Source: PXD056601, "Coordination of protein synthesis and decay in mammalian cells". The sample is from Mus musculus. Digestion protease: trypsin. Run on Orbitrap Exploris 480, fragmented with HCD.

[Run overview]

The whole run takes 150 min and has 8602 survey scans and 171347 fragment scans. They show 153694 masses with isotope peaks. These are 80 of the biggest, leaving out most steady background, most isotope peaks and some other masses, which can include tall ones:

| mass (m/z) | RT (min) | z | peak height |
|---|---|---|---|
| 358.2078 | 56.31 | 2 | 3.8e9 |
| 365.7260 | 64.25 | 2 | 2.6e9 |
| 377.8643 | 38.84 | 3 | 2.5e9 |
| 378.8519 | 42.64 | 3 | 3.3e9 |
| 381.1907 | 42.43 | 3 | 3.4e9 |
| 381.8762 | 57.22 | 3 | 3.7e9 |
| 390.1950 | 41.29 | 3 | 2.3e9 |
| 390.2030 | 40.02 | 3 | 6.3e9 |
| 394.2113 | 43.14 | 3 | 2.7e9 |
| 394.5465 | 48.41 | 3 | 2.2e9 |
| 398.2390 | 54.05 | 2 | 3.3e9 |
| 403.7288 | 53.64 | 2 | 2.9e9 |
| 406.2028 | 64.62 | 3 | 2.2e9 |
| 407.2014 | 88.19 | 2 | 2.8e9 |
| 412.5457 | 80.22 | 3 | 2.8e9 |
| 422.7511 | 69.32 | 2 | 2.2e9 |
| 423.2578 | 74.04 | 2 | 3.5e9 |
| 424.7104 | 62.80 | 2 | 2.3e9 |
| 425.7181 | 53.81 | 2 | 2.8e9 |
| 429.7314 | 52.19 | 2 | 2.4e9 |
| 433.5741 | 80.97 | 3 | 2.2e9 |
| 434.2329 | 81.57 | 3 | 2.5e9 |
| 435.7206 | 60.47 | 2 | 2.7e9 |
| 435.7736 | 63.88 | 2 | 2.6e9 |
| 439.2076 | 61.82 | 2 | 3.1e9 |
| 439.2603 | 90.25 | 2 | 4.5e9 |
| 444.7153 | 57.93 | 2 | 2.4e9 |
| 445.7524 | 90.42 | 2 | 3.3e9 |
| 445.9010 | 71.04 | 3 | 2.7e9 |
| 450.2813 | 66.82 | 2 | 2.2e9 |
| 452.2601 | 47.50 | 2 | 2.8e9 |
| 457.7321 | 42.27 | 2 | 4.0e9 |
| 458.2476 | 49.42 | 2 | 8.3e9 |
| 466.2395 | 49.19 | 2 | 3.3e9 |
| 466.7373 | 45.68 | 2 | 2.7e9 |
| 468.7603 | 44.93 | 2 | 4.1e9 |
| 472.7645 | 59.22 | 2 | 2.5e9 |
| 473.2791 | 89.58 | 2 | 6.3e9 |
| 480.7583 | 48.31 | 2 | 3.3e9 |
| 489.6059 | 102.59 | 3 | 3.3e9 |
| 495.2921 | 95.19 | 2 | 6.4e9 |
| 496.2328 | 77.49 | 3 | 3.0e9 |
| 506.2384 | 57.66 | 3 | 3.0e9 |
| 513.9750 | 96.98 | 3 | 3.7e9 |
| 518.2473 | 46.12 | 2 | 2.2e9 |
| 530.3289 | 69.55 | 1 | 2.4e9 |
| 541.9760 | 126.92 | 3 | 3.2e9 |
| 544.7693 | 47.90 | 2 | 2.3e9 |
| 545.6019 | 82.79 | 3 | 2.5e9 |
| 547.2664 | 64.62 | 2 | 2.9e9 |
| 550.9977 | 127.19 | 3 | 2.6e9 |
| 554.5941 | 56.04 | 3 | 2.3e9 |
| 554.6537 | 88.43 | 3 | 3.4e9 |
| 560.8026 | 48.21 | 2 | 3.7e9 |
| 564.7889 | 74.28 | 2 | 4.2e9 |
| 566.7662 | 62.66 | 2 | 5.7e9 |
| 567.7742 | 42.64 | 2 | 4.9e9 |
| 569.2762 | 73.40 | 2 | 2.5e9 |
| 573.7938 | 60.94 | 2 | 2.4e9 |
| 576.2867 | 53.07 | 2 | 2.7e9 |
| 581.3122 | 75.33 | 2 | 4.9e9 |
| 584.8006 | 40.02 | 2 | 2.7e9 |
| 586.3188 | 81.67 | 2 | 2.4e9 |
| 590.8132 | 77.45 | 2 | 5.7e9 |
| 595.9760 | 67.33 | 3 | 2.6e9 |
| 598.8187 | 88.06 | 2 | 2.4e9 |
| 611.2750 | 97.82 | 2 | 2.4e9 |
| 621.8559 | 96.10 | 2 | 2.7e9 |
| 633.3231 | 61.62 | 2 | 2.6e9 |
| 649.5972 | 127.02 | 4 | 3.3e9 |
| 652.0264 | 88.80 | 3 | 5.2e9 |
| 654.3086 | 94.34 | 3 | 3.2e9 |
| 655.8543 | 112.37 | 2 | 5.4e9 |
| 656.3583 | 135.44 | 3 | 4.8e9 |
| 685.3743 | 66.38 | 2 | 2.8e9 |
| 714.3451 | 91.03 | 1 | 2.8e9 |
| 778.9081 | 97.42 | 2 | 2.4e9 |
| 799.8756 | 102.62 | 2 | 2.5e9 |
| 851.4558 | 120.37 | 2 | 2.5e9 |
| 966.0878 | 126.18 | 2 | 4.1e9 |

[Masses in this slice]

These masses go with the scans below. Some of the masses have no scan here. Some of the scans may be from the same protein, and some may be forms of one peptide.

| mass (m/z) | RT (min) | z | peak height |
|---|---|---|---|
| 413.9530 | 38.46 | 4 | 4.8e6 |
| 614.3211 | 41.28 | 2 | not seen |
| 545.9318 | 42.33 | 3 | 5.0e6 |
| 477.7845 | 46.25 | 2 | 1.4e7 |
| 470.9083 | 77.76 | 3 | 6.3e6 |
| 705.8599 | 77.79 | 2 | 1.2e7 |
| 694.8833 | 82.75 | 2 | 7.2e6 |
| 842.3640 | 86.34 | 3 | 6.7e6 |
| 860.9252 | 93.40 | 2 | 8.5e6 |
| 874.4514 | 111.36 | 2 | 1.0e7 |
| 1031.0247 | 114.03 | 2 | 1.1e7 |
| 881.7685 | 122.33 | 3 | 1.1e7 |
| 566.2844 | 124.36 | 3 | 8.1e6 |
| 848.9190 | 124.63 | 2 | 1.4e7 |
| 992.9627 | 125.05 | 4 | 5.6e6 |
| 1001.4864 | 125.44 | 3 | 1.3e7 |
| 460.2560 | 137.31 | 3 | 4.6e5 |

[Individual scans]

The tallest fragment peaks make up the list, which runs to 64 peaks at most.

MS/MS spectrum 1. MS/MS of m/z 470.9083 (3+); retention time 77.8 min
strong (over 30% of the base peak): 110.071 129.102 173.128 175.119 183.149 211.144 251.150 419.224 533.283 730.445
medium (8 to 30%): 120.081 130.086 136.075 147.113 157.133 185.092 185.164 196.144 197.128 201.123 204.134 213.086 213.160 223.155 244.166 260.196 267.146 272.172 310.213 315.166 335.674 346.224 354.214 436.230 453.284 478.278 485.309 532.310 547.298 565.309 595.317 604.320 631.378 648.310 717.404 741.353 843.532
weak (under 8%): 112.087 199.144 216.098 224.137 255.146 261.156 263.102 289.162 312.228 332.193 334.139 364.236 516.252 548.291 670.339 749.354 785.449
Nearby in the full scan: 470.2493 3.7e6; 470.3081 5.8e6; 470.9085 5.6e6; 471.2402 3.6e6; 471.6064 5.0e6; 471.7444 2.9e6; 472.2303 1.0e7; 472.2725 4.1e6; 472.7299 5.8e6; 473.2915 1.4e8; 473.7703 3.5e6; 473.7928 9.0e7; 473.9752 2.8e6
Interpreted peaks: 175.119 y1 +R; 289.162 y2 +N; 436.230 y3 +F; 533.283 y4 +P; 267.146 y4^2+; 648.310 y5 +D; 749.354 y6 +T; 251.150 b2 +HL; 364.236 b3 +L; 478.278 b4 +N; 565.309 b5 +S; 516.252 y4-NH3; 346.224 b3-H2O; 547.298 b5-H2O; 223.155 a2; 315.166 internal LNS; 110.071 imm H; 112.087 imm R-NH3; 120.081 imm F
Peptide candidates:
1. HLLNSPTDPFNR (99%)

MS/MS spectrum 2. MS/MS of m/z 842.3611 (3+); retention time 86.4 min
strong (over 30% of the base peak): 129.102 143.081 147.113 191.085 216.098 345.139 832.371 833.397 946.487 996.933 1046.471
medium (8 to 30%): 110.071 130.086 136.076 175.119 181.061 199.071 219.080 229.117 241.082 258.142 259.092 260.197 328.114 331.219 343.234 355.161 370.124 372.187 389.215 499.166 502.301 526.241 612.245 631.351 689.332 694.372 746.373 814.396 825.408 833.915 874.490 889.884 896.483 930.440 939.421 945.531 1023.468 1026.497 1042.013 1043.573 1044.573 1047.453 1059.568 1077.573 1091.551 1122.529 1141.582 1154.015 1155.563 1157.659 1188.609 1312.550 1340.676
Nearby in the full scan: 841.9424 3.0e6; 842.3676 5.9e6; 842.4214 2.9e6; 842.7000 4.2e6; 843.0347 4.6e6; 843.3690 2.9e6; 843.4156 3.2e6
Interpreted peaks: 175.119 y1 +R; 331.219 y2 +R; 689.332 y5 +END; 832.371 y14^2+; 889.884 y15^2+ +D; 939.421 y16^2+ +V; 996.933 y17^2+ +D; 1046.471 y18^2+ +V; 1154.015 y20^2+ +SQ; 219.080 b2 +SM; 191.085 a2
Peptide candidates:
1. SMSQVDVDSGIENMEVDENDRR (90%)
Another precursor seems to contribute: SQEVEDKTKEYELLSDELNQK, 3+, precursor 842.41. Ions: 147.113 y1; 216.098 b2; 345.139 b3; 389.215 y3; 502.301 y4; 833.397 y7; 946.487 y8; 1059.568 y9; 1188.609 y10

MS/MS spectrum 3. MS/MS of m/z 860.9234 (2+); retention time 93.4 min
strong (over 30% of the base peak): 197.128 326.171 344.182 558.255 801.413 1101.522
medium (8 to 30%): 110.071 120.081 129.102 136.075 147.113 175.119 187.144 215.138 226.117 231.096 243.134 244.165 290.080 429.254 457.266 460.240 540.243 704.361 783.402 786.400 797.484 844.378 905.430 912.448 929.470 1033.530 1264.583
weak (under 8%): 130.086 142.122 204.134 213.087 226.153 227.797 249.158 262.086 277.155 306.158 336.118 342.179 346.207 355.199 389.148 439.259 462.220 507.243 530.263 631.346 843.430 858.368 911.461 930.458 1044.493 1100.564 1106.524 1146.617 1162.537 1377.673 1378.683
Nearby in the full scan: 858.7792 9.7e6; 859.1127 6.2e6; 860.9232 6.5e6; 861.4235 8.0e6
Interpreted peaks: 147.113 y1 +K; 244.165 y2 +P; 460.240 y4 +SE; 704.361 y6 +PF; 801.413 y7 +P; 929.470 y8 +Q; 1044.493 y9 +D; 1101.522 y10 +G; 1264.583 y11 +Y; 1377.673 y12 +L; 215.138 b2 +LT; 344.182 b3 +E; 457.266 b4 +L; 129.102 y1-H2O; 130.086 y1-NH3; 226.153 y2-H2O; 355.199 y3-H2O; 783.402 y7-H2O; 911.461 y8-H2O; 912.448 y8-NH3; 197.128 b2-H2O; 326.171 b3-H2O; 439.259 b4-H2O; 187.144 a2; 213.087 internal TE-H2O; 226.117 internal QP; 231.096 internal TE; 243.134 internal EL; 249.158 internal LY-CO; 277.155 internal LY; 336.118 internal YGD; 342.179 internal PPF; 507.243 internal TELY; 558.255 internal PPFSE; 120.081 imm F; 136.075 imm Y; 1378.683 y12 isotope
Peptide candidates:
1. LTELYGDQPPFSEPK (99%)

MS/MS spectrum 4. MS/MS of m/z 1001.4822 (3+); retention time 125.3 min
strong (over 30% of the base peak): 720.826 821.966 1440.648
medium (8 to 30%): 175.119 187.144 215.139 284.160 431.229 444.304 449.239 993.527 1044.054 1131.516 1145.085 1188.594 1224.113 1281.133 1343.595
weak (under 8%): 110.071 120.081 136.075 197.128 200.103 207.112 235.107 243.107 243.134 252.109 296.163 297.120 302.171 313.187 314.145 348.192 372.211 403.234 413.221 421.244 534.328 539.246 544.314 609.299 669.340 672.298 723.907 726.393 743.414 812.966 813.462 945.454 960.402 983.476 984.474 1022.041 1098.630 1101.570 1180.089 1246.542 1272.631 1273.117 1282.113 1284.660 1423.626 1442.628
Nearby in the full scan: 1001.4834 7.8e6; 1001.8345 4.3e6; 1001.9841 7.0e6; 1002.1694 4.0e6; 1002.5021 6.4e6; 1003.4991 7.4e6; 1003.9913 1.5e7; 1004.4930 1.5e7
Interpreted peaks: 175.119 y1 +R; 669.340 y5; 945.454 y7 +FE; 1131.516 y9 +GE; 1246.542 y10 +D; 1343.595 y11 +P; 672.298 y11^2+; 1440.648 y12 +P; 720.826 y12^2+; 1423.626 y12-NH3; 983.476 b8-H2O; 284.160 internal TIS-H2O; 302.171 internal TIS; 348.192 internal ISF; 449.239 internal TISF; 120.081 imm F; 136.075 imm Y
Peptide candidates:
1. LSRFEN(-nh3)DRTISFIPPDGEFELMSYR (30%)

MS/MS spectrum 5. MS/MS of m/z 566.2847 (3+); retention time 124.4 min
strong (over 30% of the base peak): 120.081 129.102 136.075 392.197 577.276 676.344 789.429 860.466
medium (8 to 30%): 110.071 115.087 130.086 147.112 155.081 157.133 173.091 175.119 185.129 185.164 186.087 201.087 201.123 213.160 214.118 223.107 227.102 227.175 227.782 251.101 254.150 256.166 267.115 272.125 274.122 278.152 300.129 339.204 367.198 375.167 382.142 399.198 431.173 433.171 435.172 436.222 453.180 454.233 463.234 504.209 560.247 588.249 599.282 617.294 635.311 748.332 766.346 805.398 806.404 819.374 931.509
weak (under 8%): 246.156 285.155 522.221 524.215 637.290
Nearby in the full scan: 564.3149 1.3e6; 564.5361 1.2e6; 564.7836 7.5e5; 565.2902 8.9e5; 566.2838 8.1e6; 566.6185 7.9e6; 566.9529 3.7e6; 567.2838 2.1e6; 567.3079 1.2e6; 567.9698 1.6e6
Interpreted peaks: 147.112 y1 +K; 278.152 y2 +M; 392.197 y3 +N; 463.234 y4 +A; 577.276 y5 +N; 676.344 y6 +V; 789.429 y7 +L; 860.466 y8 +A; 931.509 y9 +A; 201.087 b2 +EA; 272.125 b3 +A; 635.311 b6 +LSY; 766.346 b7 +M; 129.102 y1-H2O; 130.086 y1-NH3; 375.167 y3-NH3; 560.247 y5-NH3; 367.198 b4-H2O; 454.233 b5-H2O; 617.294 b6-H2O; 748.332 b7-H2O; 819.374 b8-H2O; 173.091 a2; 157.133 internal AL-CO; 185.129 internal AL; 185.164 internal LV-CO; 186.087 internal NA; 201.123 internal LS; 213.160 internal LV; 214.118 internal VN; 223.107 internal SY-CO; 251.101 internal SY; 256.166 internal AAL; 274.122 internal MAA; 285.155 internal VNA; 300.129 internal NAN; 382.142 internal SYM; 399.198 internal VNAN; 431.173 internal NANM; 453.180 internal SYMA; 136.075 imm Y
Peptide candidates:
1. EAALSYMAALVNANMK (99%)

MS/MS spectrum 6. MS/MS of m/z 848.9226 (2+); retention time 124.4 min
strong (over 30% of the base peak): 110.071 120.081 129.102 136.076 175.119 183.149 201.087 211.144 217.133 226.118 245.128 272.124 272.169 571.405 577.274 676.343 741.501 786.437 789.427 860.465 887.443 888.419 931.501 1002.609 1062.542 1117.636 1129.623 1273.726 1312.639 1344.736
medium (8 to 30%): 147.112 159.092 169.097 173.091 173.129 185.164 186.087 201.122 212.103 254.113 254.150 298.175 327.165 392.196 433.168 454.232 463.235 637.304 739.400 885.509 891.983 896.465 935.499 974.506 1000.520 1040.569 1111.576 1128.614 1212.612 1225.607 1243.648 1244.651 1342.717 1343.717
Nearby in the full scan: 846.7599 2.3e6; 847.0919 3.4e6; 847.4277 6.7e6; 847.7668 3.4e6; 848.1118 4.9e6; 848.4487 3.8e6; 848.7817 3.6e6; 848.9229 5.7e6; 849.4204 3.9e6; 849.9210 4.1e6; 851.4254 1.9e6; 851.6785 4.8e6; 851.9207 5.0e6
Same neutral mass as scan 5, in a different charge state and at about the same time. Shared peaks include scan 5's y1, y3, y4, y5, y6, y7, y8 and y9.
Interpreted peaks: 147.112 y1 +K; 392.196 y3 +NM; 463.235 y4 +A; 577.274 y5 +N; 676.343 y6 +V; 789.427 y7 +L; 860.465 y8 +A; 931.501 y9 +A; 1062.542 y10 +M; 1225.607 y11 +Y; 1312.639 y12 +S; 201.087 b2 +EA; 272.124 b3 +A; 129.102 y1-H2O; 254.113 b3-H2O; 454.232 b5-H2O; 173.091 a2; 136.076 imm Y
Peptide candidates:
1. EAALSYMAALVNANMK (99%)
Another precursor seems to contribute: TGVKDLTAVSNNAGVDNFGLGLLLR, 3+, precursor 848.80. Ions: 175.119 y1; 741.501 y7; 786.437 b8; 885.509 b9; 1002.609 y9; 1117.636 y10; 1273.726 y12

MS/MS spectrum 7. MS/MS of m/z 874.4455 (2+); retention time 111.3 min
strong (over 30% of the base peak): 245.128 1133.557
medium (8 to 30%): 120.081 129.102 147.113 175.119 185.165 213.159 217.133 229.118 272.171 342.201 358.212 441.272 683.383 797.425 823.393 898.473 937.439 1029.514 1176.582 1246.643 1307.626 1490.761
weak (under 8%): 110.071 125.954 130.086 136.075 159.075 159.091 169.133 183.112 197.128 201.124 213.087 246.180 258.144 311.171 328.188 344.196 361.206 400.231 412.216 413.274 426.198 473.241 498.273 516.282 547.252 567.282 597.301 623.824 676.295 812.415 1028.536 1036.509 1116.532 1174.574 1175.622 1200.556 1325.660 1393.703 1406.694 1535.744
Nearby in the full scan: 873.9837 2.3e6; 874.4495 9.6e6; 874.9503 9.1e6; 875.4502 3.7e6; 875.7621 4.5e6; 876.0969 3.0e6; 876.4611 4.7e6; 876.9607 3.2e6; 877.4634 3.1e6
Interpreted peaks: 175.119 y1 +R; 272.171 y2 +P; 400.231 y3 +Q; 683.383 y6 +PSV; 797.425 y7 +N; 898.473 y8 +T; 1029.514 y9 +M; 1176.582 y10 +F; 1307.626 y11 +M; 1406.694 y12 +V; 1535.744 y13 +E; 213.159 b2 +LV; 342.201 b3 +E; 441.272 b4 +V; 185.165 a2; 413.274 a4; 328.188 internal VEV; 412.216 internal PSVQ; 120.081 imm F
Peptide candidates:
1. LVEVMFMTNPSVQPR (99%)

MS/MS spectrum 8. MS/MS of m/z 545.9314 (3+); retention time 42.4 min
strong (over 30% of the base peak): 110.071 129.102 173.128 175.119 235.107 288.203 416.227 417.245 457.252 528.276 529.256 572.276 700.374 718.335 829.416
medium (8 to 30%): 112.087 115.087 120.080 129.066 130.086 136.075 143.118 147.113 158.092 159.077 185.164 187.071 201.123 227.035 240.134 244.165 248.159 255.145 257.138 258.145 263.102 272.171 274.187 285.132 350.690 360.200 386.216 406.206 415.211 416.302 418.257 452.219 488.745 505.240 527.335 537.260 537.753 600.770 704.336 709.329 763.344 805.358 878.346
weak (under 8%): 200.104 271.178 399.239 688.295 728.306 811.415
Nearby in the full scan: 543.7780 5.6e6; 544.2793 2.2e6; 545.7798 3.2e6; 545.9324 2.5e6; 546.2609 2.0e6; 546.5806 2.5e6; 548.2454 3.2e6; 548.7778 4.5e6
Interpreted peaks: 147.113 y1 +K; 248.159 y2 +T; 718.335 y14^2+; 201.123 b2 +SI; 258.145 b3 +G; 572.276 b11^2+; 600.770 b12^2+ +G; 129.102 y1-H2O; 130.086 y1-NH3; 709.329 y14-H2O^2+; 240.134 b3-H2O; 173.128 a2; 112.087 imm R-NH3
Peptide candidates:
1. SIGTEERDGPTGTSTK (90%)
Another precursor seems to contribute: DFEKDANPR, 2+, precursor 546.26. Ions: 175.119 y1; 263.102 b2; 272.171 y2; 386.216 y3; 457.252 y4; 700.374 y6; 829.416 y7

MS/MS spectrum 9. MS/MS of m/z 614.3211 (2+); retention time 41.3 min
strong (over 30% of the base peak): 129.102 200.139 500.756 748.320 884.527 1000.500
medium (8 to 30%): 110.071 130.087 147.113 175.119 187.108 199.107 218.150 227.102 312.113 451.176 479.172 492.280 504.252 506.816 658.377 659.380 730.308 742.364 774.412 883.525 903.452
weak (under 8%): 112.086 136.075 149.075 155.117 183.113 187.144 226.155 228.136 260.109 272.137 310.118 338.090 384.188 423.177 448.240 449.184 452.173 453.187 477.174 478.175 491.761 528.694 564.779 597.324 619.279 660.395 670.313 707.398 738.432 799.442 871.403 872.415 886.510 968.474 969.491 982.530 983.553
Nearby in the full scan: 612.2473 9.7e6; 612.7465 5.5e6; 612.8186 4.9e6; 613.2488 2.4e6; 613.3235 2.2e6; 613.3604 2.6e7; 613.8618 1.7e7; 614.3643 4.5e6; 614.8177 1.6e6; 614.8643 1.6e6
Interpreted peaks: 147.113 y1 +K; 774.412 y7; 903.452 y8 +E; 1000.500 y9 +P; 500.756 y9^2+; 228.136 b2 +NL; 129.102 y1-H2O; 130.087 y1-NH3; 200.139 a2; 670.313 internal PEGTER; 112.086 imm R-NH3
Peptide candidates:
1. NLPEGTERPSK (90%)

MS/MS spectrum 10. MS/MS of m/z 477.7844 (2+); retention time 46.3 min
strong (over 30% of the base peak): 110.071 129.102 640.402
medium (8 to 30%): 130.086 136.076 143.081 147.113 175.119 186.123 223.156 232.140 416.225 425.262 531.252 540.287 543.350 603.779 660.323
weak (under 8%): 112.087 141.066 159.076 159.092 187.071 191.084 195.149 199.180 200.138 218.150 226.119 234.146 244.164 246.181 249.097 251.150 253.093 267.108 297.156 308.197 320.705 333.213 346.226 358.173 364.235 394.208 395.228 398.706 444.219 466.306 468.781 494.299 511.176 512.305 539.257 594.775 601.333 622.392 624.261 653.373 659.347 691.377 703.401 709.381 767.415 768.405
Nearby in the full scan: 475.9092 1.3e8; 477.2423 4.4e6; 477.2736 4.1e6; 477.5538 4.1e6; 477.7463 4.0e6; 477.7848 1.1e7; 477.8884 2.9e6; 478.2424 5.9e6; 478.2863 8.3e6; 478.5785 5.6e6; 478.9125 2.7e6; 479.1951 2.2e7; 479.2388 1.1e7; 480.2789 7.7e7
Interpreted peaks: 147.113 y1 +K; 246.181 y2 +V; 333.213 y3 +S; 543.350 y5 +PI; 640.402 y6 +P; 320.705 y6^2+; 187.071 b2 +EG; 709.381 b7; 129.102 y1-H2O; 130.086 y1-NH3; 622.392 y6-H2O; 297.156 b3-H2O; 394.208 b4-H2O; 691.377 b7-H2O; 159.076 a2; 468.781 parent-H2O^2+; 308.197 internal PPI; 395.228 internal PPIS; 494.299 internal PPISV
Peptide candidates:
1. EGKPPISVK (99%)
Another precursor seems to contribute: GENLDHLR, 2+, precursor 477.24. Ions: 175.119 y1; 425.262 y3; 540.287 y4; 653.373 y5; 767.415 y6

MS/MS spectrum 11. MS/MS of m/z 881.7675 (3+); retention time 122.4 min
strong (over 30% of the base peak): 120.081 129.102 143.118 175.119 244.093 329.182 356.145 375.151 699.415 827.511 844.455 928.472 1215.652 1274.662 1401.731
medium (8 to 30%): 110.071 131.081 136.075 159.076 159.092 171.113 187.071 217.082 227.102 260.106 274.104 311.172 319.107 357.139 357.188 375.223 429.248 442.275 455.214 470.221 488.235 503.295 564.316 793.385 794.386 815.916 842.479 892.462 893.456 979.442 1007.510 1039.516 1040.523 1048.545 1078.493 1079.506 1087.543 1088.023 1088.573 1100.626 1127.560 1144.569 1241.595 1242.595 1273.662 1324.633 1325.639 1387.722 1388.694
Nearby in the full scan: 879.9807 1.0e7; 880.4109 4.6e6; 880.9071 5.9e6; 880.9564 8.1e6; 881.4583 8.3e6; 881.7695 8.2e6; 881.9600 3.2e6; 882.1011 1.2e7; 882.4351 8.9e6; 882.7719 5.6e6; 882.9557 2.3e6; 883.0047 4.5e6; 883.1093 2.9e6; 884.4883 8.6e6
Interpreted peaks: 175.119 y1 +R; 503.295 y5; 699.415 y7 +PV; 827.511 y8 +K; 1100.626 y10 +C(cam)I; 1215.652 y11 +D; 1401.731 y12 +W; 928.472 y16^2+; 1007.510 y18^2+ +GT; 187.071 b2 +GE; 244.093 b3 +G; 159.076 a2; 319.107 internal C(cam)GT; 329.182 internal ASGL; 356.145 internal PEE; 455.214 internal PEEV; 159.092 imm W
Peptide candidates:
1. GEGILC(cam)GTPEEVWDC(cam)IKPVASGLR (99%)

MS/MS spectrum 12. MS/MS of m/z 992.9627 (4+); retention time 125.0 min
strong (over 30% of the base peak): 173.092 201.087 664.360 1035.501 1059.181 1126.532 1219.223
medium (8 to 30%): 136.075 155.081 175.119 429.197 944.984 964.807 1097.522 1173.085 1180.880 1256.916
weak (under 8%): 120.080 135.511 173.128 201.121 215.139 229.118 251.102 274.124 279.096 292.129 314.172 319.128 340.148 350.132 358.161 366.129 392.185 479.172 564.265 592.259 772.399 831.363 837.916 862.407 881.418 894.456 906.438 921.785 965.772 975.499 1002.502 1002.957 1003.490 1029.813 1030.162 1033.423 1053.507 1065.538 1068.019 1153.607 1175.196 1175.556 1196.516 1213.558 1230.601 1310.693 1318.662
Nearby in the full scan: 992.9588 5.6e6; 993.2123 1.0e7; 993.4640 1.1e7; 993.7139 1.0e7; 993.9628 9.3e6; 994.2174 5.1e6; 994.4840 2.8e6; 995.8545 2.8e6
Interpreted peaks: 175.119 y1 +R; 862.407 y8; 975.499 y9 +L; 664.360 y12^2+ +PVR; 772.399 y14^2+ +TD; 837.916 y15^2+ +M; 894.456 y16^2+ +L; 944.984 y17^2+ +T; 1002.502 y18^2+ +D; 1068.019 y19^2+ +M; 1173.085 y21^2+ +PL; 1230.601 y22^2+ +D; 921.785 y24^3+ +FR; 964.807 y25^3+ +E; 1035.501 y27^3+ +PD; 1059.181 y28^3+ +A; 1097.522 y29^3+ +D; 1126.532 y30^3+ +S; 1180.880 y31^3+ +Y; 1219.223 y32^3+ +D; 1256.916 y33^3+ +I; 201.087 b2 +AE; 314.172 b3 +I; 429.197 b4 +D; 592.259 b5 +Y; 1310.693 y12-NH3; 173.092 a2; 564.265 a5; 215.139 internal TL; 229.118 internal ID; 251.102 internal YS; 279.096 internal DY; 340.148 internal EID-H2O; 358.161 internal EID; 366.129 internal DYS; 120.080 imm F; 136.075 imm Y
Peptide candidates:
1. AEIDYSDAPDEFRDPLMDTLMTDPVRLPSGTVMDR (99%)

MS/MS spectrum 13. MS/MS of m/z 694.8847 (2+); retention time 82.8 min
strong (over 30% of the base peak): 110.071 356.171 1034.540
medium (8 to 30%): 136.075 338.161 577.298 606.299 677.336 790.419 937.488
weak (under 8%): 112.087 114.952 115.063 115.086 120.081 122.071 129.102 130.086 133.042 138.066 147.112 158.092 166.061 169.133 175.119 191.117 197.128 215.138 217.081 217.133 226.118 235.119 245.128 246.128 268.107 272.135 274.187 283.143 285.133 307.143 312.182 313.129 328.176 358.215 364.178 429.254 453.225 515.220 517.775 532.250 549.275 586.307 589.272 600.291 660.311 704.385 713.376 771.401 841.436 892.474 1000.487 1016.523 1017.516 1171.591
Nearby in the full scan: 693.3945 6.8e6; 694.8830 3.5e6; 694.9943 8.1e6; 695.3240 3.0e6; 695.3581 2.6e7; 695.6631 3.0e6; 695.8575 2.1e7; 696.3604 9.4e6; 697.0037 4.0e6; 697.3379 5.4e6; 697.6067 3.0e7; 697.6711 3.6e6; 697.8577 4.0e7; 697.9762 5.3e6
Interpreted peaks: no ion series assigned
Peptide candidates: not identified

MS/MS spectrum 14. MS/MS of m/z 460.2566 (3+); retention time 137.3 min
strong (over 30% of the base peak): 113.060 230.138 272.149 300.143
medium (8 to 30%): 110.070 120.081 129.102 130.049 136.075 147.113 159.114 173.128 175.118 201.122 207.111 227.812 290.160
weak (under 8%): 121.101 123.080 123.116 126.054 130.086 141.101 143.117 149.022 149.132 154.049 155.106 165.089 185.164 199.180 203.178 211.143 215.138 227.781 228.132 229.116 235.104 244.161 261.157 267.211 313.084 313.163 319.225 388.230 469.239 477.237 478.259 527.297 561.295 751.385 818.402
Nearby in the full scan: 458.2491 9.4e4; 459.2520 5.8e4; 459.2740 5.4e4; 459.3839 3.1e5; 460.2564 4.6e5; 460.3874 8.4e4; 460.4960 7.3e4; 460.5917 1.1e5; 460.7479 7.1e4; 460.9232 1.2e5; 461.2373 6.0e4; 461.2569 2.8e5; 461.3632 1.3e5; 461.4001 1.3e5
Interpreted peaks: no ion series assigned
Peptide candidates: no peptide assigned

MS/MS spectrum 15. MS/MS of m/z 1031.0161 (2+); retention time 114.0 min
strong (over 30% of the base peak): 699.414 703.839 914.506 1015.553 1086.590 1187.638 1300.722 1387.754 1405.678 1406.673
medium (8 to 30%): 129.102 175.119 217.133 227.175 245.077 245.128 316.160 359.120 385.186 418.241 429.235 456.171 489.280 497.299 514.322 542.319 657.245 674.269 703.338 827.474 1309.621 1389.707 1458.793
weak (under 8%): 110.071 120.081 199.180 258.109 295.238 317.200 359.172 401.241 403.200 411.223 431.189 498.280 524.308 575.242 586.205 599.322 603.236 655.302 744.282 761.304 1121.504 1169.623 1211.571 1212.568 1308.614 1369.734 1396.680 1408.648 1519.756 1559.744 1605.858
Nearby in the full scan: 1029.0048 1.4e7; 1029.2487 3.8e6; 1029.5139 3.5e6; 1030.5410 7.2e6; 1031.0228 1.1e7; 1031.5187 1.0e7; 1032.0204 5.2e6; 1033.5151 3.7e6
Interpreted peaks: 175.119 y1 +R; 418.241 y4 +TAA; 489.280 y5 +A; 699.414 y7 +PI; 827.474 y8 +Q; 914.506 y9 +S; 1015.553 y10 +T; 1086.590 y11 +A; 1187.638 y12 +T; 1300.722 y13 +L; 1387.754 y14 +S; 1458.793 y15 +A; 1605.858 y16 +F; 245.077 b2 +DE; 359.120 b3 +N; 456.171 b4 +P; 603.236 b5 +F; 761.304 b7 +AS; 1169.623 y12-H2O; 1369.734 y14-H2O; 657.245 b6-NH3; 744.282 b7-NH3; 575.242 a5; 217.133 internal PF-CO; 245.128 internal PF; 359.172 internal NPF; 403.200 internal PFAS; 120.081 imm F
Peptide candidates:
1. DENPFASLTATSQPIATAAR (99%)

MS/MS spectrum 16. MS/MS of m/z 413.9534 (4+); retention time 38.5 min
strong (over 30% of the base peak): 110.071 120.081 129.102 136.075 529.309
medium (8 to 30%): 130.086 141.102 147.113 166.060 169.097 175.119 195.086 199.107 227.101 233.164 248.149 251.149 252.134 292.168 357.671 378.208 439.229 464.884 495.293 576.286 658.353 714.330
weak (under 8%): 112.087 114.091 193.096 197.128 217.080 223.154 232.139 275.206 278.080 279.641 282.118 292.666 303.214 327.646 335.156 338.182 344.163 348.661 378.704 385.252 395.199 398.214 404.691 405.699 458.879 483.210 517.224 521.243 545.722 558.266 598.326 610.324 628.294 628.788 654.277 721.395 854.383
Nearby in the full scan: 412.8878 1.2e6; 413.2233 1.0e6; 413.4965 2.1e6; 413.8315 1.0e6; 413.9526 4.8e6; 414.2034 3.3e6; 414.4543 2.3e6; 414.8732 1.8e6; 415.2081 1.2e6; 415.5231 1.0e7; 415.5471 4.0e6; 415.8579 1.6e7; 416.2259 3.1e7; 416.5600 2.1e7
Interpreted peaks: 147.113 y1 +K; 275.206 y2 +K; 495.293 y4 +GY; 248.149 y4^2+; 610.324 y5 +D; 854.383 y7 +DE; 628.294 y11^2+; 464.884 y12^3+ +H; 398.214 b3 +FIH; 129.102 y1-H2O; 130.086 y1-NH3; 483.210 y8-H2O^2+; 233.164 a2; 195.086 internal HG; 223.154 internal IH-CO; 251.149 internal IH; 282.118 internal HGS; 110.071 imm H; 120.081 imm F; 136.075 imm Y
Peptide candidates:
1. FIHGSKEDEDGYKK (99%)

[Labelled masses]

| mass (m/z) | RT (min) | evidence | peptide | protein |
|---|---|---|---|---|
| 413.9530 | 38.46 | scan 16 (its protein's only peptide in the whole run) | FIHGSKEDEDGYKK | Zc3h10 (rests on one peptide) |
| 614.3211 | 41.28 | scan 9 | NLPEGTERPSK | Caskin2 |
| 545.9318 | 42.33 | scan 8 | SIGTEERDGPTGTSTK | Caskin2 |
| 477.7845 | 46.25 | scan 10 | EGKPPISVK | Ap1m1 |
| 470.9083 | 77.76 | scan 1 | HLLNSPTDPFNR | Ube4b |
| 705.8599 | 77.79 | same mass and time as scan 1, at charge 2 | HLLNSPTDPFNR | Ube4b |
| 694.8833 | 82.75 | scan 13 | no label | - |
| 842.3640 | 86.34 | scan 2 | SMSQVDVDSGIENMEVDENDRR | Ube4b |
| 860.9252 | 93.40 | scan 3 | LTELYGDQPPFSEPK | Ube4b |
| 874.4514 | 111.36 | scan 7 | LVEVMFMTNPSVQPR | Ube4b |
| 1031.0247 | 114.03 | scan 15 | DENPFASLTATSQPIATAAR | Ube4b |
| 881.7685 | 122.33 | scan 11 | GEGILC(cam)GTPEEVWDC(cam)IKPVASGLR | Stard5 |
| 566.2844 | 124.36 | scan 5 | EAALSYMAALVNANMK | Ube4b |
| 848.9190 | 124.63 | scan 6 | EAALSYMAALVNANMK | Ube4b |
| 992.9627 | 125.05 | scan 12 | AEIDYSDAPDEFRDPLMDTLMTDPVRLPSGTVMDR | Ube4b |
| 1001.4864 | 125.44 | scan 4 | LSRFEN(-nh3)DRTISFIPPDGEFELMSYR (only a guess) | Ap1m1, if the peptide is right |
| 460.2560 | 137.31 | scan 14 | no label | - |

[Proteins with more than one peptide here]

- Scans 1, 2, 3, 5, 6, 7, 12 and 15: 7 peptides of Ubiquitin conjugation factor E4 B (Ube4b, Q9ES00). These scans cover residues 116-137, 218-237, 526-541, 609-623, 805-819, 1092-1126 and 1132-1143 of its 1173 residues.
- Scans 8 and 9: 2 peptides of Caskin-2 (Caskin2, Q8VHK1). These scans cover residues 730-740 and 1164-1179 of its 1201 residues.